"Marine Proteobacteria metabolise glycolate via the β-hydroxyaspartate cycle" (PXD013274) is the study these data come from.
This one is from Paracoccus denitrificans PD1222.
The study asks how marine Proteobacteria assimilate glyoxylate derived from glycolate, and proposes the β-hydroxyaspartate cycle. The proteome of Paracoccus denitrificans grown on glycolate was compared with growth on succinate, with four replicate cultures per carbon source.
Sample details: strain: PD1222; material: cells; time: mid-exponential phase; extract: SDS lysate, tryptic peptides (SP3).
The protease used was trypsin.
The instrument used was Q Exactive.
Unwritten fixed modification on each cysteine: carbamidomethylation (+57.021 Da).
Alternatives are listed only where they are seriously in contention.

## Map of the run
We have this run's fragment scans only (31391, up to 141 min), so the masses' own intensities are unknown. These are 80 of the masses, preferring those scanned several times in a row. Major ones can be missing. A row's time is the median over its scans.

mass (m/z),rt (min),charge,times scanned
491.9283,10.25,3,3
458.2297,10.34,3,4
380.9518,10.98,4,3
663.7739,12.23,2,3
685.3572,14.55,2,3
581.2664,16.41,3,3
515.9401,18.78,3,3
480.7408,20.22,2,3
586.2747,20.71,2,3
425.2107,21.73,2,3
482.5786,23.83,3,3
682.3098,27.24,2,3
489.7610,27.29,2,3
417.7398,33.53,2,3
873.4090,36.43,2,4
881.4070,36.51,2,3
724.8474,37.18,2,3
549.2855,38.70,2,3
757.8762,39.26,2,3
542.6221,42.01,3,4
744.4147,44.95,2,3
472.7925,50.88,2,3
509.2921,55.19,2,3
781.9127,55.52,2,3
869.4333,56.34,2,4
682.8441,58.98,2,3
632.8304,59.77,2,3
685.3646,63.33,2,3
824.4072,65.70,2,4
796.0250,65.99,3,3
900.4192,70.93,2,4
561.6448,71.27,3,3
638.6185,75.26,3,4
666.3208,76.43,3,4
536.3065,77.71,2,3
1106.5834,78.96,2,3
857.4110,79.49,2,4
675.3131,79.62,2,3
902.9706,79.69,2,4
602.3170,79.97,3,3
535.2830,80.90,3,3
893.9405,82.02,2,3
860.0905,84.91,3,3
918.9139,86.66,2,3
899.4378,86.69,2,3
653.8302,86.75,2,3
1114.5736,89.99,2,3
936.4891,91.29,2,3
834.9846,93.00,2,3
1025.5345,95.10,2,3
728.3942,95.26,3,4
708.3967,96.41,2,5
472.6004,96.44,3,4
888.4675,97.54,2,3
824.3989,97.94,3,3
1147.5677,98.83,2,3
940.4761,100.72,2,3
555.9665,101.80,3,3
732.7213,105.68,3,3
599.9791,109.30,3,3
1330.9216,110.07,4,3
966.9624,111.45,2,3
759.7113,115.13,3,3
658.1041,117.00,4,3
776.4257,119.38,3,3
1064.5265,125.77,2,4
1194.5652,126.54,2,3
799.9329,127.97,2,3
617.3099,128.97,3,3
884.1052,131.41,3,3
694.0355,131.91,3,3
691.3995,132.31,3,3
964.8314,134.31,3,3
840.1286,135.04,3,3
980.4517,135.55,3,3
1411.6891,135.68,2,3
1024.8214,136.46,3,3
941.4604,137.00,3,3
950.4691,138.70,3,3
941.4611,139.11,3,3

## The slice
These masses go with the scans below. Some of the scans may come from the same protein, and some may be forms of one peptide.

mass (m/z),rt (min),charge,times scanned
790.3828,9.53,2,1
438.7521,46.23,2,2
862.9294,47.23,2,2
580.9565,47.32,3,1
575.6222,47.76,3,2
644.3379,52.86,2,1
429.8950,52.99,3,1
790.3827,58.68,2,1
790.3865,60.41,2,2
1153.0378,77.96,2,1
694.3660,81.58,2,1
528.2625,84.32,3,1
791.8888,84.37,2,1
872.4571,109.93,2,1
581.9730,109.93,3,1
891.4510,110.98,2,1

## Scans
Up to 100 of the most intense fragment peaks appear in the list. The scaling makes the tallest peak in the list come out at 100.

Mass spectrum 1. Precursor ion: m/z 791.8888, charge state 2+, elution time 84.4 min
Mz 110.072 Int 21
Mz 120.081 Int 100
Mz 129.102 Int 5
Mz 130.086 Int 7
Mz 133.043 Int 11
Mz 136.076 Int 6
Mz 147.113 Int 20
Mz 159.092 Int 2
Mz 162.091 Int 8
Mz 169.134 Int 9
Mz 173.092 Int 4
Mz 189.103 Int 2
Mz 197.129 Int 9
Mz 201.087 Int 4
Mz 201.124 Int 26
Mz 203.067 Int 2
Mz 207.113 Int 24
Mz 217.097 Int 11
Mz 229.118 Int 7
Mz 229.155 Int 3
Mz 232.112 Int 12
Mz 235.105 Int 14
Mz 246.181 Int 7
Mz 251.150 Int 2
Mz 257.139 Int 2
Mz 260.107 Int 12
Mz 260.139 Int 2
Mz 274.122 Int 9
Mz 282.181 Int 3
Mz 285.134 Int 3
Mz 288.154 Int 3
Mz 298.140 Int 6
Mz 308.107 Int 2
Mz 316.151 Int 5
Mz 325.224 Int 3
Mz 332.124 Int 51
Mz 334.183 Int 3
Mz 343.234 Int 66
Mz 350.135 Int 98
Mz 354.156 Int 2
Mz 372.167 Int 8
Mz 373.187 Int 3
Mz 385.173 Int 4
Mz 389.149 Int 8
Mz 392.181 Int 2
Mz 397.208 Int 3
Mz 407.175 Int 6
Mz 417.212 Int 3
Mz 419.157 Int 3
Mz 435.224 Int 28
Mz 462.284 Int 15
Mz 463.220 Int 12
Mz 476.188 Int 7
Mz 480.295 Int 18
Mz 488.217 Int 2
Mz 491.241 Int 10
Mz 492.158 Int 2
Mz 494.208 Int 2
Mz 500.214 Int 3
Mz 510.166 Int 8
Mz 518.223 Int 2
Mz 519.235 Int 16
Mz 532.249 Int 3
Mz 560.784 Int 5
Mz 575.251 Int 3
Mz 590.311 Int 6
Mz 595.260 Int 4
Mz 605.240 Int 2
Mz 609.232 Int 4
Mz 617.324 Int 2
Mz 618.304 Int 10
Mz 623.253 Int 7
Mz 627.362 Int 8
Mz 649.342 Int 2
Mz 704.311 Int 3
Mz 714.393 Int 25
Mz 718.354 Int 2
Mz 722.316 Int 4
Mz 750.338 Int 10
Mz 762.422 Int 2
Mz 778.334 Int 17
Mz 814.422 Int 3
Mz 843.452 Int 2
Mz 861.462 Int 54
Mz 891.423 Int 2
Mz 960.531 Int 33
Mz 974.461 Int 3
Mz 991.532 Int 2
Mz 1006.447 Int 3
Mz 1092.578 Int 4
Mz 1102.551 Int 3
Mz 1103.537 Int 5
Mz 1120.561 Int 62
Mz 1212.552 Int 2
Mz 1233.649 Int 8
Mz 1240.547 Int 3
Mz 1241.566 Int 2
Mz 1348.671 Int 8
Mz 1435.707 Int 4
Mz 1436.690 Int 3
Possible sequences:
  FSDICVFSFHPVK	firm, 99%
Ions assigned: [(147.113, "y1"), (246.181, "y2"), (343.234, "y3"), (480.295, "y4"), (627.362, "y5"), (714.393, "y6"), (861.462, "y7"), (960.531, "y8"), (1120.561, "y9"), (560.784, "y9^2"), (1233.649, "y10"), (617.324, "y10^2"), (1348.671, "y11"), (1435.707, "y12"), (718.354, "y12^2"), (235.105, "b2"), (350.135, "b3"), (463.220, "b4"), (623.253, "b5"), (722.316, "b6"), (1240.547, "b10"), (129.102, "y1-H2O"), (130.086, "y1-NH3"), (229.155, "y2-NH3"), (325.224, "y3-H2O"), (462.284, "y4-H2O"), (843.452, "y7-H2O"), (1102.551, "y9-H2O"), (1103.537, "y9-NH3"), (217.097, "b2-H2O"), (332.124, "b3-H2O"), (605.240, "b5-H2O"), (704.311, "b6-H2O"), (207.113, "a2"), (435.224, "a4"), (1212.552, "a10"), (169.134, "internal PV-CO"), (197.129, "internal PV"), (201.124, "internal DI-CO"), (203.067, "internal SD"), (229.118, "internal DI"), (232.112, "internal CV-CO"), (257.139, "internal FH-CO"), (260.107, "internal CV"), (274.122, "internal IC"), (285.134, "internal FH"), (298.140, "internal SDI-H2O"), (316.151, "internal SDI"), (354.156, "internal SFH-H2O"), (372.167, "internal SFH"), (389.149, "internal DIC"), (407.175, "internal CVF"), (488.217, "internal DICV"), (494.208, "internal CVFS"), (519.235, "internal FSFH"), (110.072, "imm H"), (120.081, "imm F"), (133.043, "imm C(cam)")]

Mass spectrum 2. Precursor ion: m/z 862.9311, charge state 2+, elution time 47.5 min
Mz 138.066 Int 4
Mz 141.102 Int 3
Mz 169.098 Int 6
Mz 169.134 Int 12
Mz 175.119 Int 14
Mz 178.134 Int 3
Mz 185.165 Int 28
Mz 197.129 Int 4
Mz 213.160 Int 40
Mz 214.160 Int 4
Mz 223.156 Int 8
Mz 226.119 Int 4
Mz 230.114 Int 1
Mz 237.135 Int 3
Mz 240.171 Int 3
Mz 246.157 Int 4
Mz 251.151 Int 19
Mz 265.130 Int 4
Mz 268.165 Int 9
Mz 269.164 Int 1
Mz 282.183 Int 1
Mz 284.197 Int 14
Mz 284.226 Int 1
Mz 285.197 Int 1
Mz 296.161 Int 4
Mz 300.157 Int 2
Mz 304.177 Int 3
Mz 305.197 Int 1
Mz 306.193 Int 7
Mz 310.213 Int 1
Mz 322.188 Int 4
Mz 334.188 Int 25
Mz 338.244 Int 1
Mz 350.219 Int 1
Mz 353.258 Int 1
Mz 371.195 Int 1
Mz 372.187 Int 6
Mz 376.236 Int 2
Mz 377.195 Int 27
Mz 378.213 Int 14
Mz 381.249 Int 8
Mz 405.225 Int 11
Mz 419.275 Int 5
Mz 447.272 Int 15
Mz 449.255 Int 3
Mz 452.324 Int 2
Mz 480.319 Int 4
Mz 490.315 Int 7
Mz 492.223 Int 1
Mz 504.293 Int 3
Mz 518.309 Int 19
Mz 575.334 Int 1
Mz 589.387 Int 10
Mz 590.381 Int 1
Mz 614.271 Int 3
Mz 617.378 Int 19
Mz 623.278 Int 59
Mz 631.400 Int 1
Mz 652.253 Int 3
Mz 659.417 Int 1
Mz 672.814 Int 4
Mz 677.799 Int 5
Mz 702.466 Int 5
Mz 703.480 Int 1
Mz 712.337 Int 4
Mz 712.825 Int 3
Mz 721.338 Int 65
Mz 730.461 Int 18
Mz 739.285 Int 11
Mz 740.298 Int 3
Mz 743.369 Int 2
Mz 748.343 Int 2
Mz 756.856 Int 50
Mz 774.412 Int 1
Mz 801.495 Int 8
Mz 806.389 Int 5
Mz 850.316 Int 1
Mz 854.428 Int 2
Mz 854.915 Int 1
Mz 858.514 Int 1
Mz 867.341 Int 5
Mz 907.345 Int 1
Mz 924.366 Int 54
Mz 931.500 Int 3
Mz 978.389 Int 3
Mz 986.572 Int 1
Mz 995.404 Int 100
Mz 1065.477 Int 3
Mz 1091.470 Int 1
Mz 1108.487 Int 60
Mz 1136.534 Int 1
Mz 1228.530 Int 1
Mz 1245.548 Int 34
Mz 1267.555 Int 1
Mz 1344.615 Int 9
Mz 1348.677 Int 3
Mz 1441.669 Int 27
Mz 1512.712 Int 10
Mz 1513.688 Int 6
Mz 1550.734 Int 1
Possible sequences:
  IVAPVHLAGQSCDMAR	firm, 99%
Ions assigned: [(175.119, "y1"), (246.157, "y2"), (377.195, "y3"), (492.223, "y4"), (652.253, "y5"), (739.285, "y6"), (867.341, "y7"), (924.366, "y8"), (995.404, "y9"), (1108.487, "y10"), (1245.548, "y11"), (623.278, "y11^2"), (1344.615, "y12"), (672.814, "y12^2"), (1441.669, "y13"), (721.338, "y13^2"), (1512.712, "y14"), (756.856, "y14^2"), (806.389, "y15^2"), (213.160, "b2"), (284.197, "b3"), (381.249, "b4"), (480.319, "b5"), (617.378, "b6"), (730.461, "b7"), (801.495, "b8"), (858.514, "b9"), (986.572, "b10"), (1348.677, "b13"), (1550.734, "b15"), (850.316, "y7-NH3"), (907.345, "y8-NH3"), (1091.470, "y10-NH3"), (1228.530, "y11-NH3"), (614.271, "y11-H2O^2"), (712.337, "y13-H2O^2"), (712.825, "y13-NH3^2"), (748.343, "y14-NH3^2"), (185.165, "a2"), (353.258, "a4"), (452.324, "a5"), (702.466, "a7"), (854.428, "p-NH3^2"), (141.102, "internal AP-CO"), (169.098, "internal AP"), (169.134, "internal PV-CO"), (197.129, "internal PV"), (223.156, "internal HL-CO"), (237.135, "internal VH"), (251.151, "internal HL"), (268.165, "internal VAP"), (322.188, "internal HLA"), (334.188, "internal PVH"), (350.219, "internal VHL"), (405.225, "internal APVH"), (447.272, "internal PVHL"), (518.309, "internal PVHLA"), (575.334, "internal PVHLAG")]

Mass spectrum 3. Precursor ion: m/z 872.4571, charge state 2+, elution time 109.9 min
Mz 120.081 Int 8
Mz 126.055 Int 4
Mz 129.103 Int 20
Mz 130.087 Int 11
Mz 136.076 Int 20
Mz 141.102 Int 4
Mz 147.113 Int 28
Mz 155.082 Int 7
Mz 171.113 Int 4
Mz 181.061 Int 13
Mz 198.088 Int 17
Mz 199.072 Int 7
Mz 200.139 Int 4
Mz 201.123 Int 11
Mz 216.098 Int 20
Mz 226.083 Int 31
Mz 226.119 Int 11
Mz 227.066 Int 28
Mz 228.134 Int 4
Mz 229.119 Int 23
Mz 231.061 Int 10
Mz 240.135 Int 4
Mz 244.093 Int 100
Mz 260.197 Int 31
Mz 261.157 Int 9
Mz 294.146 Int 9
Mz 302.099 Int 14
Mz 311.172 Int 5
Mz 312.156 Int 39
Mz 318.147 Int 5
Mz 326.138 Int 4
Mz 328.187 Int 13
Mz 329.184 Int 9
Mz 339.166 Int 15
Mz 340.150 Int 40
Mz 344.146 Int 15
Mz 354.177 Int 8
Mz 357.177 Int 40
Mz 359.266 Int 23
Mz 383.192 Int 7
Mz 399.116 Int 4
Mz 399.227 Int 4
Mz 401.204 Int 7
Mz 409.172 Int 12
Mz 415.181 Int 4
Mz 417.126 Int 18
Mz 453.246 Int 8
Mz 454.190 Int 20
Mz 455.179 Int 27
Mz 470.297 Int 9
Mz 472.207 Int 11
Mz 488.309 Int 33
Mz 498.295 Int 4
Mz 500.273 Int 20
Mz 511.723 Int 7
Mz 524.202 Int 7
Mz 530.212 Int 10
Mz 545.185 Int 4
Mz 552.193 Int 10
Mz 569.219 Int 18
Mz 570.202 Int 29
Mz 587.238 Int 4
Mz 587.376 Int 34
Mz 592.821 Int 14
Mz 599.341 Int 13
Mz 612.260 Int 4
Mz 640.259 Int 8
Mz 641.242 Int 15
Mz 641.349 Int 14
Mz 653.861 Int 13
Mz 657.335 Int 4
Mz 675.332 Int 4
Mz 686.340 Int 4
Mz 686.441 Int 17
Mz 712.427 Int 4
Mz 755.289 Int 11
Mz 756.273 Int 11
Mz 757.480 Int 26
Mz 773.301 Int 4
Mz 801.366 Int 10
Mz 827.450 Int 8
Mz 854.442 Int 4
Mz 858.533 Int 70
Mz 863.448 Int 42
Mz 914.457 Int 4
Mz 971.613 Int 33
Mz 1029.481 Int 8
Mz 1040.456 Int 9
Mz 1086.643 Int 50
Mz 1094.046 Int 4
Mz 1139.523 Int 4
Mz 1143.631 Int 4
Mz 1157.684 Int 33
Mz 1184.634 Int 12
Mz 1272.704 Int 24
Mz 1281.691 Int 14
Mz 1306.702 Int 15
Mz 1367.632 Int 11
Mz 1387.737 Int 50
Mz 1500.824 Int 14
Possible sequences:
  QDIDDADITAVVEVLK	firm, 99%
Ions assigned: [(147.113, "y1"), (260.197, "y2"), (359.266, "y3"), (488.309, "y4"), (587.376, "y5"), (686.441, "y6"), (757.480, "y7"), (858.533, "y8"), (971.613, "y9"), (1086.643, "y10"), (1157.684, "y11"), (1272.704, "y12"), (1387.737, "y13"), (1500.824, "y14"), (244.093, "b2"), (357.177, "b3"), (472.207, "b4"), (587.238, "b5"), (773.301, "b7"), (129.103, "y1-H2O"), (130.087, "y1-NH3"), (470.297, "y4-H2O"), (226.083, "b2-H2O"), (227.066, "b2-NH3"), (339.166, "b3-H2O"), (340.150, "b3-NH3"), (454.190, "b4-H2O"), (455.179, "b4-NH3"), (569.219, "b5-H2O"), (570.202, "b5-NH3"), (640.259, "b6-H2O"), (641.242, "b6-NH3"), (755.289, "b7-H2O"), (756.273, "b7-NH3"), (1040.456, "b10-H2O"), (1139.523, "b11-H2O"), (1367.632, "b13-H2O"), (216.098, "a2"), (329.184, "a3"), (863.448, "p-H2O^2"), (171.113, "internal AV"), (201.123, "internal DI-CO"), (229.119, "internal DI"), (231.061, "internal DD"), (302.099, "internal DDA"), (328.187, "internal VVE"), (344.146, "internal DID"), (399.227, "internal AVVE"), (401.204, "internal ADIT"), (415.181, "internal IDDA"), (417.126, "internal DDAD")]

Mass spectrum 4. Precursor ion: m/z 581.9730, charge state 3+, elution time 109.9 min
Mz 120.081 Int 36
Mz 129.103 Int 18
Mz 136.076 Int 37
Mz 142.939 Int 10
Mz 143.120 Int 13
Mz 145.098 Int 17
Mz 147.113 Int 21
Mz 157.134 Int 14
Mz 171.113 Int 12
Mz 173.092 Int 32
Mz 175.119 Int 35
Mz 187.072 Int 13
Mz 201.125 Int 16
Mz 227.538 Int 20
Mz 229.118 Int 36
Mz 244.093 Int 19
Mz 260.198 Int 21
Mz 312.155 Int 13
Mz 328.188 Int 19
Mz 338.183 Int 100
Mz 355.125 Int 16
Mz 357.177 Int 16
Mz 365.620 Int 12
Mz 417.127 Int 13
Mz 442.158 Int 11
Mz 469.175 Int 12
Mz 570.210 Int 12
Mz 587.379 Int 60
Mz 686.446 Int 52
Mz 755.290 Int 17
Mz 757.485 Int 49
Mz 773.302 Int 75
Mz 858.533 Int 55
The same neutral mass as scan 3, at another charge and at about the same time. Recurring here: scan 3's b3, b7, y1, y2, y5, y6, y7 and y8.
Possible sequences:
  QDIDDADITAVVEVLK	firm, 99%
Ions assigned: [(147.113, "y1"), (260.198, "y2"), (587.379, "y5"), (686.446, "y6"), (757.485, "y7"), (858.533, "y8"), (244.093, "b2"), (357.177, "b3"), (773.302, "b7"), (129.103, "y1-H2O"), (570.210, "b5-NH3"), (755.290, "b7-H2O"), (143.120, "internal AV-CO"), (145.098, "internal TA-CO"), (171.113, "internal AV"), (173.092, "internal TA"), (187.072, "internal DA"), (201.125, "internal DI-CO"), (229.118, "internal DI"), (328.188, "internal VVE"), (417.127, "internal DDAD")]

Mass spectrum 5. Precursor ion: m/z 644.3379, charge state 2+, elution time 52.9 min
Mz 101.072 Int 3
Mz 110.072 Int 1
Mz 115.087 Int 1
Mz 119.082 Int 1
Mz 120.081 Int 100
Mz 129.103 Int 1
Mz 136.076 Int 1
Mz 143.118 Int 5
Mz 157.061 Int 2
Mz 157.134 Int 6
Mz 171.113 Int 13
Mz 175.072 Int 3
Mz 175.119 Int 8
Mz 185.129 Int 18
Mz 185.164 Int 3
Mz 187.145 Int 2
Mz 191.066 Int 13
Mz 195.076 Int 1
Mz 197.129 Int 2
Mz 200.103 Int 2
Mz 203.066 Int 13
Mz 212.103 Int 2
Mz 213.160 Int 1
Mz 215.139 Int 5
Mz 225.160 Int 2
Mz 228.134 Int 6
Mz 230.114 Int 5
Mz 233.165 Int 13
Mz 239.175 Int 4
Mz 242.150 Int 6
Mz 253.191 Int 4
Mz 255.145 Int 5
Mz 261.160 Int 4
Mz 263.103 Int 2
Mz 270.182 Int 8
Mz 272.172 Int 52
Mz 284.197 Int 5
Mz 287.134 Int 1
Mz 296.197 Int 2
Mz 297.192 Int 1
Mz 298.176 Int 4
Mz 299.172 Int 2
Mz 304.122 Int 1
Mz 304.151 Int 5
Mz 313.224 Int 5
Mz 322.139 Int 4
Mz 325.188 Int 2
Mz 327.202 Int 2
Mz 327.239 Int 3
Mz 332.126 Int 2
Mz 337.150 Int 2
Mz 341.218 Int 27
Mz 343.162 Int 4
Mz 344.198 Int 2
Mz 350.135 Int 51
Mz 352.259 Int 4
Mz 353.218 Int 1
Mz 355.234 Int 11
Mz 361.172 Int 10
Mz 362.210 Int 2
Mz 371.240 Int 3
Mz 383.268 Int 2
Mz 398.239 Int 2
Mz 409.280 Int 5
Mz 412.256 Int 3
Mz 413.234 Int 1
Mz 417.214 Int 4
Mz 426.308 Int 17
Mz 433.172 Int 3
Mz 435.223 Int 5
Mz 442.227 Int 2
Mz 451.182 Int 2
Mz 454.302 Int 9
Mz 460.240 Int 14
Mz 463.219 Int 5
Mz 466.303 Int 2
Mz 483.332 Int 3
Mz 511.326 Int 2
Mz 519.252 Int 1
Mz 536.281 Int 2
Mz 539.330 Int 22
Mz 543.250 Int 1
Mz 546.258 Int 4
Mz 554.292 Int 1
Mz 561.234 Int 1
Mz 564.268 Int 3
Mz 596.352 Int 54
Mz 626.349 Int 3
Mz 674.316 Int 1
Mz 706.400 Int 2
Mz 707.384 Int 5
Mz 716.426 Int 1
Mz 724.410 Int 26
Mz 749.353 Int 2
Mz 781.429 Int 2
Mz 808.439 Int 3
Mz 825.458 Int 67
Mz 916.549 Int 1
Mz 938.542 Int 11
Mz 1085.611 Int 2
Possible sequences:
  SDFITQGPAVPR	firm, 99%
Ions assigned: [(175.119, "y1"), (272.172, "y2"), (371.240, "y3"), (539.330, "y5"), (596.352, "y6"), (724.410, "y7"), (825.458, "y8"), (413.234, "y8^2"), (938.542, "y9"), (1085.611, "y10"), (203.066, "b2"), (350.135, "b3"), (463.219, "b4"), (564.268, "b5"), (749.353, "b7"), (255.145, "y2-NH3"), (707.384, "y7-NH3"), (808.439, "y8-NH3"), (332.126, "b3-H2O"), (546.258, "b5-H2O"), (674.316, "b6-H2O"), (175.072, "a2"), (322.139, "a3"), (435.223, "a4"), (143.118, "internal AV-CO"), (171.113, "internal AV"), (187.145, "internal IT-CO"), (197.129, "internal VP"), (212.103, "internal TQ-H2O"), (215.139, "internal IT"), (230.114, "internal TQ"), (233.165, "internal FI-CO"), (261.160, "internal FI"), (263.103, "internal DF"), (287.134, "internal TQG"), (325.188, "internal GPAV"), (344.198, "internal FIT-H2O"), (362.210, "internal FIT"), (101.072, "imm Q"), (120.081, "imm F")]

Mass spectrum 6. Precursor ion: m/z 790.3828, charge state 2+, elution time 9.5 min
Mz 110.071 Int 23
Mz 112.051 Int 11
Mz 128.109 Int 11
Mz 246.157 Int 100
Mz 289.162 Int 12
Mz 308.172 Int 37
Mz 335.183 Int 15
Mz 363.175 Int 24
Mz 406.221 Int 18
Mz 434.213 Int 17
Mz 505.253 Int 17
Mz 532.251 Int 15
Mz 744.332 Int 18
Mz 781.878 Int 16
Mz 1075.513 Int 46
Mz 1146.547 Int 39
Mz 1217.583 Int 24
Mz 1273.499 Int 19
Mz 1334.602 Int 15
Possible sequences:
  M[Oxidation]TDLQAALGASQMAR	tentative, 40%
  PAGHAASQAGGTAAADAR	speculative, 20%
  MTDLQAALGASQM[Oxidation]AR	speculative, 5%
Ions assigned (first sequence): [(246.157, "y2"), (505.253, "y4"), (1075.513, "b11"), (1334.602, "b13"), (781.878, "p-NH3^2")]

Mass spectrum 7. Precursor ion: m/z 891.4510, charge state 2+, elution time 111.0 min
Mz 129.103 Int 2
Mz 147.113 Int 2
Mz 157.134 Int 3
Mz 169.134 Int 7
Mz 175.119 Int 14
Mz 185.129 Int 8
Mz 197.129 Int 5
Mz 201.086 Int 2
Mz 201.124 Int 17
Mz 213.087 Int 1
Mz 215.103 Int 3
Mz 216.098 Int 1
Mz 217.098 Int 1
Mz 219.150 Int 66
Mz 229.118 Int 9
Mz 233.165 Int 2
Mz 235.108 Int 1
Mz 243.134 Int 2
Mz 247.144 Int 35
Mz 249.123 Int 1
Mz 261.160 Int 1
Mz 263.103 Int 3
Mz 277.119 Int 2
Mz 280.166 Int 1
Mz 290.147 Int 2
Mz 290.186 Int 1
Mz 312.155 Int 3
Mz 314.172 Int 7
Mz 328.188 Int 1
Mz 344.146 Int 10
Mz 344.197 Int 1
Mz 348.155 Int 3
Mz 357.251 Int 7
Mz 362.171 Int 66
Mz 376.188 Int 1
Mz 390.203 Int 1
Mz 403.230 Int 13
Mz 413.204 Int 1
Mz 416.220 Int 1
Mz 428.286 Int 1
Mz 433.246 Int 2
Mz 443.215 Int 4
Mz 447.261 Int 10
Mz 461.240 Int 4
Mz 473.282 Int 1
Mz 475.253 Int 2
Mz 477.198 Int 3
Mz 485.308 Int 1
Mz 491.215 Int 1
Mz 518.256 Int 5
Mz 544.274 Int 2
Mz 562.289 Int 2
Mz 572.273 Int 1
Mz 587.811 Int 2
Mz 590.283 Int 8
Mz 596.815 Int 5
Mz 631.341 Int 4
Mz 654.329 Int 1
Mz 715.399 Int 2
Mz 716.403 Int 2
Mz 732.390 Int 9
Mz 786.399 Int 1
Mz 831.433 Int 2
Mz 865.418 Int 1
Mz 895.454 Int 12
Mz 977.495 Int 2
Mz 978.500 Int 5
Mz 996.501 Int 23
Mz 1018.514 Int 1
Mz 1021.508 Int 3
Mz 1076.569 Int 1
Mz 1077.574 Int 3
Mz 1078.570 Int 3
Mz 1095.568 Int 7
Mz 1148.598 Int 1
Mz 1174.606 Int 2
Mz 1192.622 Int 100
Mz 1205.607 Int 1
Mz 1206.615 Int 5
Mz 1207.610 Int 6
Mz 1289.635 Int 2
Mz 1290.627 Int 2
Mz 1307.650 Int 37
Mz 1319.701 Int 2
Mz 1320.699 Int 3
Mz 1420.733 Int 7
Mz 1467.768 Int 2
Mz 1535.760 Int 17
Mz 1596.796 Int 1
Possible sequences:
  FVDIDPVTYTLDLDR	firm, 99%
Ions assigned: [(175.119, "y1"), (290.147, "y2"), (403.230, "y3"), (518.256, "y4"), (631.341, "y5"), (732.390, "y6"), (895.454, "y7"), (996.501, "y8"), (1095.568, "y9"), (1192.622, "y10"), (596.815, "y10^2"), (1307.650, "y11"), (654.329, "y11^2"), (1420.733, "y12"), (1535.760, "y13"), (247.144, "b2"), (362.171, "b3"), (475.253, "b4"), (590.283, "b5"), (786.399, "b7"), (978.500, "y8-H2O"), (1174.606, "y10-H2O"), (587.811, "y10-H2O^2"), (1289.635, "y11-H2O"), (1290.627, "y11-NH3"), (572.273, "b5-H2O"), (219.150, "a2"), (447.261, "a4"), (562.289, "a5"), (169.134, "internal PV-CO"), (197.129, "internal PV"), (201.124, "internal VT"), (213.087, "internal DP"), (215.103, "internal VD"), (229.118, "internal DI"), (312.155, "internal DPV"), (328.188, "internal VDI"), (344.146, "internal DID"), (413.204, "internal DPVT"), (443.215, "internal VDID")]
Looks chimeric with: LAEFIEVFDTEGAPLK (2+, m/z 889.97): y1 147.113, b2 185.129, b3 314.172, y3 357.251, y4 428.286, b4 461.240, y5 485.308, y7 715.399, y9 977.495, y10 1076.569, y11 1205.607

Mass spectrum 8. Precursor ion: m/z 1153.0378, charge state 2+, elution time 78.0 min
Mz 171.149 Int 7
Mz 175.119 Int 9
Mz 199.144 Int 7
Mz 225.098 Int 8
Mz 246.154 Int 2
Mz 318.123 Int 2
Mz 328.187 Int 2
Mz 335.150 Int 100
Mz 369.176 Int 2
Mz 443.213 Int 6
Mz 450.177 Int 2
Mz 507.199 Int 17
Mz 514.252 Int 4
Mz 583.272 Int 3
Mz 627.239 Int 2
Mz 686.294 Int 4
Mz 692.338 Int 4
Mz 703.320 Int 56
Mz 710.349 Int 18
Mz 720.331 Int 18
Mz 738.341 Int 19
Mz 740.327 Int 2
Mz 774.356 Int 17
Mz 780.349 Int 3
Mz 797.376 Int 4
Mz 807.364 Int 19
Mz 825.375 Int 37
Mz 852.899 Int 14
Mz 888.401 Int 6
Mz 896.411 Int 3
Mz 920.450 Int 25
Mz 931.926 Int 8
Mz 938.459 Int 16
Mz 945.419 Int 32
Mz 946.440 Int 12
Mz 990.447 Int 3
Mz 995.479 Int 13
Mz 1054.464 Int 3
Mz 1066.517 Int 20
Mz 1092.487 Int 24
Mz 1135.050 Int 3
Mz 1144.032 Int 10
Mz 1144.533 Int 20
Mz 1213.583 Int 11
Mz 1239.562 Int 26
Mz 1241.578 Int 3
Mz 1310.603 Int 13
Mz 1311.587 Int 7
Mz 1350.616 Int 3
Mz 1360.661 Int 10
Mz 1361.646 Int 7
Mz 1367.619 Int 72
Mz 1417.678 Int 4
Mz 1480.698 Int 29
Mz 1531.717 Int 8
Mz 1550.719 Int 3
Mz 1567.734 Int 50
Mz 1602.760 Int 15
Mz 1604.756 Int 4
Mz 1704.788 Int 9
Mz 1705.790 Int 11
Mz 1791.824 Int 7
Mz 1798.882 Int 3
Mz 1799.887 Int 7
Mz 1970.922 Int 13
Possible sequences:
  VVEDASHSIGAFFGNAPVGDCR	firm, 99%
Ions assigned: [(175.119, "y1"), (335.150, "y2"), (450.177, "y3"), (507.199, "y4"), (703.320, "y6"), (774.356, "y7"), (888.401, "y8"), (945.419, "y9"), (1092.487, "y10"), (1239.562, "y11"), (1310.603, "y12"), (1367.619, "y13"), (1480.698, "y14"), (1567.734, "y15"), (1704.788, "y16"), (852.899, "y16^2"), (1791.824, "y17"), (896.411, "y17^2"), (931.926, "y18^2"), (199.144, "b2"), (328.187, "b3"), (443.213, "b4"), (514.252, "b5"), (738.341, "b7"), (825.375, "b8"), (938.459, "b9"), (995.479, "b10"), (1066.517, "b11"), (1213.583, "b12"), (1360.661, "b13"), (1417.678, "b14"), (1531.717, "b15"), (1602.760, "b16"), (1798.882, "b18"), (1970.922, "b20"), (318.123, "y2-NH3"), (686.294, "y6-NH3"), (1550.719, "y15-NH3"), (583.272, "b6-H2O"), (720.331, "b7-H2O"), (807.364, "b8-H2O"), (920.450, "b9-H2O"), (171.149, "a2"), (710.349, "a7"), (797.376, "a8"), (1144.032, "p-H2O^2"), (1144.533, "p-NH3^2"), (225.098, "internal SH"), (369.176, "internal PVGD"), (1705.790, "y16 iso1")]

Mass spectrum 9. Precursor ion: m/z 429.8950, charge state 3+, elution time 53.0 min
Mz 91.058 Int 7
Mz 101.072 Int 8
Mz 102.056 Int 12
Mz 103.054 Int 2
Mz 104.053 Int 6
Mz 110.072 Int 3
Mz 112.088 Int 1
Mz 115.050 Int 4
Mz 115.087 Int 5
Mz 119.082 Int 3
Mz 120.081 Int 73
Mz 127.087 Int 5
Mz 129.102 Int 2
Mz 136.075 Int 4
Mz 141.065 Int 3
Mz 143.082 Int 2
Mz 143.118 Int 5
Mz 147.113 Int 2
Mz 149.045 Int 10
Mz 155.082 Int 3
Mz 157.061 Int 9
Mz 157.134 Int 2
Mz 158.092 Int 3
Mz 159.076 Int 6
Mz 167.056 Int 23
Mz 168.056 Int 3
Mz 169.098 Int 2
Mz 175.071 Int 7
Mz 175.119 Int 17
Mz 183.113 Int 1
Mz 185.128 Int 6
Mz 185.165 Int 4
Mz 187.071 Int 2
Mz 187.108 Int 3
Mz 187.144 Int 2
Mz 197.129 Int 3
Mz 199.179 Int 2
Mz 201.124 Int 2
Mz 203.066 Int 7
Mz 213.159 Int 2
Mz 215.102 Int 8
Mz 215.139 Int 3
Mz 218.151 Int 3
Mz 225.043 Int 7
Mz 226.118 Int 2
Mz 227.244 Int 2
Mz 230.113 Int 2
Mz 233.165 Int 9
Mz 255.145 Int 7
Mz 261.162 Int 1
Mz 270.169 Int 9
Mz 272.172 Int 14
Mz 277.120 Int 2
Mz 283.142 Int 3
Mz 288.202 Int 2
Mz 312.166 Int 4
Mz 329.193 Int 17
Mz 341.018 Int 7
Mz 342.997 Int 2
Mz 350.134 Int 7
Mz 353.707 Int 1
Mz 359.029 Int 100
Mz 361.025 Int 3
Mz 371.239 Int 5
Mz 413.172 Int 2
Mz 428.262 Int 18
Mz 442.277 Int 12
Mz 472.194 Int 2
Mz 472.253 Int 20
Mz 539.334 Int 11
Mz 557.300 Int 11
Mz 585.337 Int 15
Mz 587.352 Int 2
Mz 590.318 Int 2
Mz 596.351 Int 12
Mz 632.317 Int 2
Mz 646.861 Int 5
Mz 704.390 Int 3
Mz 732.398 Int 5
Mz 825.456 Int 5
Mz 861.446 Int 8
The same neutral mass as scan 5, at another charge and at about the same time. The peaks in common include that scan's b2, b3, y1, y2, y3, y5, y6 and y8.
Possible sequences:
  SDFITQGPAVPR	firm, 99%
Ions assigned: [(175.119, "y1"), (272.172, "y2"), (371.239, "y3"), (442.277, "y4"), (539.334, "y5"), (270.169, "y5^2"), (596.351, "y6"), (825.456, "y8"), (203.066, "b2"), (350.134, "b3"), (158.092, "y1-NH3"), (255.145, "y2-NH3"), (175.071, "a2"), (226.118, "internal GPA"), (283.142, "internal QGP"), (101.072, "imm Q"), (112.088, "imm R-NH3"), (120.081, "imm F")]

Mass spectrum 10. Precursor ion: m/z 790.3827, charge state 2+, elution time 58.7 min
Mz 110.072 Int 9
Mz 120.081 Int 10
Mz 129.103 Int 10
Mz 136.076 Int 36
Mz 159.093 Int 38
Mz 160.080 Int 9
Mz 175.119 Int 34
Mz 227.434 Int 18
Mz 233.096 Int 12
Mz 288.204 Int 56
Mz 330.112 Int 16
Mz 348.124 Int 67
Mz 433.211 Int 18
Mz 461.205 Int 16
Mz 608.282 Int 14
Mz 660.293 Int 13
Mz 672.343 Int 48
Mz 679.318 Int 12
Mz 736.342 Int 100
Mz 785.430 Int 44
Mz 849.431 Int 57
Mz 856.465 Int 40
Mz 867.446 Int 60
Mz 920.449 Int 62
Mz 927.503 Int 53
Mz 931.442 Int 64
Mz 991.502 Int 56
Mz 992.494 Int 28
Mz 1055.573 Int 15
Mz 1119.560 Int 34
Possible sequences:
  MTDLQAALGASQM[Oxidation]AR	firm, 99%
Ions assigned: [(175.119, "y1"), (608.282, "y5"), (679.318, "y6"), (736.342, "y7"), (849.431, "y8"), (920.449, "y9"), (991.502, "y10"), (1119.560, "y11"), (233.096, "b2"), (348.124, "b3"), (461.205, "b4"), (660.293, "b6"), (672.343, "y7-CH4SO"), (785.430, "y8-CH4SO"), (856.465, "y9-CH4SO"), (927.503, "y10-CH4SO"), (330.112, "b3-H2O"), (433.211, "a4")]

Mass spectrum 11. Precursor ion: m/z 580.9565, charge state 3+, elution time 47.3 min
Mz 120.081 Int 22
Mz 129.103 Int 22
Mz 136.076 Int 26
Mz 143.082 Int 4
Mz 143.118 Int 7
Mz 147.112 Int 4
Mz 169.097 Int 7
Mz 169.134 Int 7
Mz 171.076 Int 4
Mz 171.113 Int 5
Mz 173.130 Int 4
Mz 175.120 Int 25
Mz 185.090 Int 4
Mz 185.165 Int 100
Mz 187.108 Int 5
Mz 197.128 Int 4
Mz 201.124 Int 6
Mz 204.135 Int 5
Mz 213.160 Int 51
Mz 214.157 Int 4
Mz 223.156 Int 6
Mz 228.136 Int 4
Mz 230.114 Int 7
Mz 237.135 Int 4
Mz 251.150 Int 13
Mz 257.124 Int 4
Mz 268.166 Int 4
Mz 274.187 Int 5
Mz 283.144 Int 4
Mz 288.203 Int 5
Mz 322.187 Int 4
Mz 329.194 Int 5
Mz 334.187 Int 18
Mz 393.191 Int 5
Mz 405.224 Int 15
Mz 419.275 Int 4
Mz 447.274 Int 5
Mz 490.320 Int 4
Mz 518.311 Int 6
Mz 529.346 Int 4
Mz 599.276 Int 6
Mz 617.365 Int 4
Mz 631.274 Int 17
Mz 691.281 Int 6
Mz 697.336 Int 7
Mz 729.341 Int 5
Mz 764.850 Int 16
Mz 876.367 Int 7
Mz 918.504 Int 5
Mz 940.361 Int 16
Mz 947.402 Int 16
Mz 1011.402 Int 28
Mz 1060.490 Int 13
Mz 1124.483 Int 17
Against scan 2, this peptide measures about 16.00 Da heavier. Shared peaks include that scan's b2 and y1. Shifted by that mass, divided by the ion's charge: that scan's y3 to 393.191, y8 to 940.361, y9 to 1011.402, y10 to 1124.483, y11^2 to 631.274.
Possible sequences:
  IVAPVHLAGQSCDM[Oxidation]AR	firm, 99%
Ions assigned: [(175.120, "y1"), (393.191, "y3"), (940.361, "y8"), (1011.402, "y9"), (1124.483, "y10"), (631.274, "y11^2"), (729.341, "y13^2"), (764.850, "y14^2"), (213.160, "b2"), (329.194, "y3-CH4SO"), (691.281, "y6-CH4SO"), (876.367, "y8-CH4SO"), (947.402, "y9-CH4SO"), (1060.490, "y10-CH4SO"), (599.276, "y11-CH4SO^2"), (697.336, "y13-CH4SO^2"), (185.165, "a2"), (143.118, "internal VA-CO"), (169.097, "internal AP"), (169.134, "internal PV-CO"), (171.113, "internal VA"), (197.128, "internal PV"), (223.156, "internal HL-CO"), (237.135, "internal VH"), (251.150, "internal HL"), (257.124, "internal AGQ"), (268.166, "internal VAP"), (322.187, "internal HLA"), (334.187, "internal PVH"), (405.224, "internal APVH"), (447.274, "internal PVHL"), (518.311, "internal PVHLA")]

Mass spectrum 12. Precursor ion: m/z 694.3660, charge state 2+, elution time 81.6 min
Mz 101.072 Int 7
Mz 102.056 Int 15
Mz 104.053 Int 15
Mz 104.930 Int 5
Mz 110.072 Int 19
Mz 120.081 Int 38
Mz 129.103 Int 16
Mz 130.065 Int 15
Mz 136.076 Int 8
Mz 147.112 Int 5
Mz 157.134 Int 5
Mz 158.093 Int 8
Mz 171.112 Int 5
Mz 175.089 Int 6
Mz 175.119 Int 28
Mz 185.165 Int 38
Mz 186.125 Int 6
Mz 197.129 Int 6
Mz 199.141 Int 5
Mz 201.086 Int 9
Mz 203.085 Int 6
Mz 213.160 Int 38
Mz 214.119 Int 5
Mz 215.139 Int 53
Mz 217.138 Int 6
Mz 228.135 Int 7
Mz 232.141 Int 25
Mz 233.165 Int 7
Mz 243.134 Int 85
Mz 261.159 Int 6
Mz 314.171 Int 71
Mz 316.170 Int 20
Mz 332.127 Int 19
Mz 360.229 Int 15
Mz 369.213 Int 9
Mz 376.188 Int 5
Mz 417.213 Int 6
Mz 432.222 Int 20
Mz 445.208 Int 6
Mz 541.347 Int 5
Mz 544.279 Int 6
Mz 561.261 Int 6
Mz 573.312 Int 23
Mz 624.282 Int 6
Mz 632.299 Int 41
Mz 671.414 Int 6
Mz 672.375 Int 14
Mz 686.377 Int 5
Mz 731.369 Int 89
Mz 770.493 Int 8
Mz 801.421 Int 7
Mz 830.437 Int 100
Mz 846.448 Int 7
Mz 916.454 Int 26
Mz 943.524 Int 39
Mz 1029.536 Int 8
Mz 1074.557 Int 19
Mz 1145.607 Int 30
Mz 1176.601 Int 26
Possible sequences:
  LEAMLVVAEAEGR	firm, 99%
Ions assigned: [(175.119, "y1"), (232.141, "y2"), (432.222, "y4"), (561.261, "y5"), (632.299, "y6"), (731.369, "y7"), (830.437, "y8"), (943.524, "y9"), (1074.557, "y10"), (1145.607, "y11"), (573.312, "y11^2"), (243.134, "b2"), (314.171, "b3"), (445.208, "b4"), (158.093, "y1-NH3"), (215.139, "a2"), (171.112, "internal VA"), (175.089, "internal AM-CO"), (201.086, "internal EA"), (203.085, "internal AM"), (316.170, "internal AML"), (332.127, "internal EAM"), (102.056, "imm E"), (104.053, "imm M")]
Looks chimeric with: IVFLDEVGAGVNR (2+, m/z 694.88): b2 213.160, b3 360.229, y7 672.375, y8 801.421, y9 916.454, y10 1029.536, y11 1176.601

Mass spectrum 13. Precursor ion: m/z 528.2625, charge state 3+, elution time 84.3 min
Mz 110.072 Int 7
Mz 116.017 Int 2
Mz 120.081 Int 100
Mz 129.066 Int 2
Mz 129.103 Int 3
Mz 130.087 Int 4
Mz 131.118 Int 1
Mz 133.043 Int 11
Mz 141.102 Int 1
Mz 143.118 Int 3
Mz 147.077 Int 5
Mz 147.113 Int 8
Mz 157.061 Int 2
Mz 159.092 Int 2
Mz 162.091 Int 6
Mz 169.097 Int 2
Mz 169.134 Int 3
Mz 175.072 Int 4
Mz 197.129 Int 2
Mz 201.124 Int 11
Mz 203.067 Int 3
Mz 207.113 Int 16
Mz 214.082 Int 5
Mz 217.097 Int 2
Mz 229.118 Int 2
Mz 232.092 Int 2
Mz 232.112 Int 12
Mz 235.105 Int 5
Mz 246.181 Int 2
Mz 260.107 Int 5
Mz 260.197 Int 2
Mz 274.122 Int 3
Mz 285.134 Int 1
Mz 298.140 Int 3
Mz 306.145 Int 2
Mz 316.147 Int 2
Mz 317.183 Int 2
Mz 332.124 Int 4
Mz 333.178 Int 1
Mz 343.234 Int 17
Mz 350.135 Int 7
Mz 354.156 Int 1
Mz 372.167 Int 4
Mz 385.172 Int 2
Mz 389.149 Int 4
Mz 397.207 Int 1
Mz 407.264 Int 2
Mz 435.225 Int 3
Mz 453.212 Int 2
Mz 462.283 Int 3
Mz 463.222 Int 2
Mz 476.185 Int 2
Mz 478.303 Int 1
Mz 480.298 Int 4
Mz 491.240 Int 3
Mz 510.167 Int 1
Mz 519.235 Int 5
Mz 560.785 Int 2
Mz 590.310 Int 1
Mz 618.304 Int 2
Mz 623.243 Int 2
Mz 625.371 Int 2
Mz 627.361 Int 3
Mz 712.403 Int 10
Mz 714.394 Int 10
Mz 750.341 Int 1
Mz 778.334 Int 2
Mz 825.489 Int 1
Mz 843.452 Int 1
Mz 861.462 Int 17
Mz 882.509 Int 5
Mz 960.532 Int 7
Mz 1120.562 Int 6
The same neutral mass as scan 1, at another charge and at about the same time. Shared peaks include that scan's y3, y4, y5, y6, y7, y8, y9 and y9^2.
Possible sequences:
  FSDICVFSFHPVK	firm, 99%
Ions assigned: [(147.113, "y1"), (246.181, "y2"), (343.234, "y3"), (480.298, "y4"), (627.361, "y5"), (714.394, "y6"), (861.462, "y7"), (960.532, "y8"), (1120.562, "y9"), (560.785, "y9^2"), (235.105, "b2"), (350.135, "b3"), (463.222, "b4"), (129.103, "y1-H2O"), (130.087, "y1-NH3"), (462.283, "y4-H2O"), (843.452, "y7-H2O"), (217.097, "b2-H2O"), (332.124, "b3-H2O"), (207.113, "a2"), (435.225, "a4"), (169.134, "internal PV-CO"), (197.129, "internal PV"), (201.124, "internal DI-CO"), (203.067, "internal SD"), (229.118, "internal DI"), (232.112, "internal CV-CO"), (260.107, "internal CV"), (274.122, "internal IC"), (285.134, "internal FH"), (354.156, "internal SFH-H2O"), (372.167, "internal SFH"), (389.149, "internal DIC"), (519.235, "internal FSFH"), (110.072, "imm H"), (120.081, "imm F"), (133.043, "imm C(cam)")]
Looks chimeric with: SSGISFAFIK (2+, m/z 528.79): b2 175.072, b3 232.092, y2 260.197, y3 407.264, y4 478.303, y5 625.371, y6 712.403, y7 825.489, y8 882.509

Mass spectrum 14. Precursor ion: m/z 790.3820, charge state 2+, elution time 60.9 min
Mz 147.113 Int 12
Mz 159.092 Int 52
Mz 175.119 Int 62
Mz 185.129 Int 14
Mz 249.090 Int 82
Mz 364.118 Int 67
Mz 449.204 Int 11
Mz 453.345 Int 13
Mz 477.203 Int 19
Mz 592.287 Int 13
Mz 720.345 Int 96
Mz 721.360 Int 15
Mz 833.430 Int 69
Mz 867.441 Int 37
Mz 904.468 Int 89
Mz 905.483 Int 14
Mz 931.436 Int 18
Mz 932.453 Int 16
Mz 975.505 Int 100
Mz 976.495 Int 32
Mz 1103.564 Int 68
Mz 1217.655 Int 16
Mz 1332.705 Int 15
Possible sequences:
  M[Oxidation]TDLQAALGASQMAR	firm, 99%
Ions assigned: [(175.119, "y1"), (592.287, "y5"), (720.345, "y7"), (833.430, "y8"), (904.468, "y9"), (975.505, "y10"), (1103.564, "y11"), (249.090, "b2"), (364.118, "b3"), (477.203, "b4"), (449.204, "a4"), (185.129, "internal AL")]

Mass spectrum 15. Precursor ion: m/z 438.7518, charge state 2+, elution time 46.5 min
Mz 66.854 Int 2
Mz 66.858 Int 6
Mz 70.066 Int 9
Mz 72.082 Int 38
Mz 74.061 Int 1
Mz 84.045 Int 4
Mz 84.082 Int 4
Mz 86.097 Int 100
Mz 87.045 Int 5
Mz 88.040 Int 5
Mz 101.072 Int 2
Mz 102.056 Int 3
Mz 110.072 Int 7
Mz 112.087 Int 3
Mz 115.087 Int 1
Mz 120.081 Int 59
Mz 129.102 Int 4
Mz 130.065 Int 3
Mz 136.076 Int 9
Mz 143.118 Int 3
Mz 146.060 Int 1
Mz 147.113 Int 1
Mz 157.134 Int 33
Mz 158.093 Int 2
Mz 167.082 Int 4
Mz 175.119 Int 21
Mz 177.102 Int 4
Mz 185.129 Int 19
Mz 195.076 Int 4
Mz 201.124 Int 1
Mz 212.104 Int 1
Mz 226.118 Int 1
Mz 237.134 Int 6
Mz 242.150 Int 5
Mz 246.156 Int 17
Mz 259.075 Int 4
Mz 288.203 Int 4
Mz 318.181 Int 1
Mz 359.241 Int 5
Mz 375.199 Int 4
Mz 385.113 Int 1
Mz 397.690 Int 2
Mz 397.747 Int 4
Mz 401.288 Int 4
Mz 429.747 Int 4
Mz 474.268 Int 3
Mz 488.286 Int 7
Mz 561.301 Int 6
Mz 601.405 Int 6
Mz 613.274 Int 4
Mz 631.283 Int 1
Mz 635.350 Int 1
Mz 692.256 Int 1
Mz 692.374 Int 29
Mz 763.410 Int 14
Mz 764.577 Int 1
Possible sequences:
  LAGFIEAR	firm, 99%
Ions assigned: [(175.119, "y1"), (246.156, "y2"), (375.199, "y3"), (488.286, "y4"), (635.350, "y5"), (318.181, "y5^2"), (692.374, "y6"), (763.410, "y7"), (185.129, "b2"), (242.150, "b3"), (158.093, "y1-NH3"), (157.134, "a2"), (429.747, "p-H2O^2"), (84.045, "imm E-H2O"), (86.097, "imm L/I"), (102.056, "imm E"), (112.087, "imm R-NH3"), (120.081, "imm F")]

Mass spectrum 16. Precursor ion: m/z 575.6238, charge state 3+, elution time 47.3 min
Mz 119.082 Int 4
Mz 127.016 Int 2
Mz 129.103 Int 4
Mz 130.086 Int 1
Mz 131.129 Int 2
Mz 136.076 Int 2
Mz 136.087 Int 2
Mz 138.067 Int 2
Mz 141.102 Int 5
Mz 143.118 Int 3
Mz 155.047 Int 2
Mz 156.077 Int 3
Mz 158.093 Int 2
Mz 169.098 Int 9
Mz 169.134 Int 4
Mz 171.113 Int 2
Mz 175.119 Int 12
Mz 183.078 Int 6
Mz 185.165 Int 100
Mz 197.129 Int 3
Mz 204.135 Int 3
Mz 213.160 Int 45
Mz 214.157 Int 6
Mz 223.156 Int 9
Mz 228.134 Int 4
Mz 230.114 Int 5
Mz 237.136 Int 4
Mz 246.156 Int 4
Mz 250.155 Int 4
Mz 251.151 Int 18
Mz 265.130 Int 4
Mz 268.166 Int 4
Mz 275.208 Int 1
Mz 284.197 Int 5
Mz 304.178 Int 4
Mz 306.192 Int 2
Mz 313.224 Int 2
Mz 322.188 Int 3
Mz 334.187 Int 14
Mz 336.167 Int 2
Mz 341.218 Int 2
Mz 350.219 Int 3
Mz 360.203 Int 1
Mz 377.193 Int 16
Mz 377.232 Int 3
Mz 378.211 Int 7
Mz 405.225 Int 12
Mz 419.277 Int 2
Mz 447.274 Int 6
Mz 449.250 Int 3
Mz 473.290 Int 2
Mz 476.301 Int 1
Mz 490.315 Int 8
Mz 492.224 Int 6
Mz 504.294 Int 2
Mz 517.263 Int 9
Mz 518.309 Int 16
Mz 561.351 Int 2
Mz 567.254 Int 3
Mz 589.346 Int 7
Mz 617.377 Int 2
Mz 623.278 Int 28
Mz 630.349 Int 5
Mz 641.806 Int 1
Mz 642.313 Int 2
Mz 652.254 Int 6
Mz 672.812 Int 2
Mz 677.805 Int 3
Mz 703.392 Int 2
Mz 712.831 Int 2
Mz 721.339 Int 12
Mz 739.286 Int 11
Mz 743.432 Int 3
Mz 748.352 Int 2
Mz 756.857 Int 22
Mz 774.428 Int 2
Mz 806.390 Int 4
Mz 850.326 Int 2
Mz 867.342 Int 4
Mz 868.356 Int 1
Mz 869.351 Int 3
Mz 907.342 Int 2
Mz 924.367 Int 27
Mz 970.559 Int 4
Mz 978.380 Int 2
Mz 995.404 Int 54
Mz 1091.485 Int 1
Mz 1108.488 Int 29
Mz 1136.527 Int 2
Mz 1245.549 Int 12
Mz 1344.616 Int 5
The same neutral mass as scan 2, in a different charge state and at about the same time. Recurring here: that scan's y10, y11, y11^2, y12, y12^2, y13^2, y14^2 and y15^2.
Possible sequences:
  IVAPVHLAGQSCDMAR	firm, 99%
Ions assigned: [(175.119, "y1"), (246.156, "y2"), (377.193, "y3"), (492.224, "y4"), (652.254, "y5"), (739.286, "y6"), (867.342, "y7"), (924.367, "y8"), (995.404, "y9"), (1108.488, "y10"), (1245.549, "y11"), (623.278, "y11^2"), (1344.616, "y12"), (672.812, "y12^2"), (721.339, "y13^2"), (756.857, "y14^2"), (806.390, "y15^2"), (213.160, "b2"), (284.197, "b3"), (617.377, "b6"), (158.093, "y1-NH3"), (850.326, "y7-NH3"), (907.342, "y8-NH3"), (978.380, "y9-NH3"), (712.831, "y13-NH3^2"), (185.165, "a2"), (141.102, "internal AP-CO"), (143.118, "internal VA-CO"), (169.098, "internal AP"), (169.134, "internal PV-CO"), (171.113, "internal VA"), (197.129, "internal PV"), (223.156, "internal HL-CO"), (237.136, "internal VH"), (251.151, "internal HL"), (268.166, "internal VAP"), (322.188, "internal HLA"), (334.187, "internal PVH"), (350.219, "internal VHL"), (405.225, "internal APVH"), (447.274, "internal PVHL"), (518.309, "internal PVHLA")]

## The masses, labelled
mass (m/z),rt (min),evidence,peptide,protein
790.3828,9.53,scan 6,M[Oxidation]TDLQAALGASQMAR (only a guess),"DegT/DnrJ/EryC1/StrS aminotransferase (A1B7Y3), if the peptide is right"
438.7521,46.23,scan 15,LAGFIEAR,DegT/DnrJ/EryC1/StrS aminotransferase (A1B7Y3)
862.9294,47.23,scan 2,IVAPVHLAGQSCDMAR,DegT/DnrJ/EryC1/StrS aminotransferase (A1B7Y3)
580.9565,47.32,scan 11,IVAPVHLAGQSCDM[Oxidation]AR,DegT/DnrJ/EryC1/StrS aminotransferase (A1B7Y3)
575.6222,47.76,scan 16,IVAPVHLAGQSCDMAR,DegT/DnrJ/EryC1/StrS aminotransferase (A1B7Y3)
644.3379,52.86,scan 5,SDFITQGPAVPR,DegT/DnrJ/EryC1/StrS aminotransferase (A1B7Y3)
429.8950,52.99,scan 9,SDFITQGPAVPR,DegT/DnrJ/EryC1/StrS aminotransferase (A1B7Y3)
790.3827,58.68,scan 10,MTDLQAALGASQM[Oxidation]AR,DegT/DnrJ/EryC1/StrS aminotransferase (A1B7Y3)
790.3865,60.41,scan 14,M[Oxidation]TDLQAALGASQMAR,DegT/DnrJ/EryC1/StrS aminotransferase (A1B7Y3)
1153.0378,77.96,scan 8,VVEDASHSIGAFFGNAPVGDCR,DegT/DnrJ/EryC1/StrS aminotransferase (A1B7Y3)
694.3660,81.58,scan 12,LEAMLVVAEAEGR,DegT/DnrJ/EryC1/StrS aminotransferase (A1B7Y3)
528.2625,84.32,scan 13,FSDICVFSFHPVK,DegT/DnrJ/EryC1/StrS aminotransferase (A1B7Y3)
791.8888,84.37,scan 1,FSDICVFSFHPVK,DegT/DnrJ/EryC1/StrS aminotransferase (A1B7Y3)
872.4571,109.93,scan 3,QDIDDADITAVVEVLK,DegT/DnrJ/EryC1/StrS aminotransferase (A1B7Y3)
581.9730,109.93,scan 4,QDIDDADITAVVEVLK,DegT/DnrJ/EryC1/StrS aminotransferase (A1B7Y3)
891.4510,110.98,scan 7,FVDIDPVTYTLDLDR,DegT/DnrJ/EryC1/StrS aminotransferase (A1B7Y3)

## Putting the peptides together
- Scans 1, 2, 3, 4, 5, 7, 8, 9, 10, 11, 12, 13, 14, 15 and 16: 9 peptides of DegT/DnrJ/EryC1/StrS aminotransferase (Pden_3557, A1B7Y3). These scans cover residues 7-34, 96-123, 127-142, 154-188 and 245-267 of its 384 residues. Scan 6 may belong here too.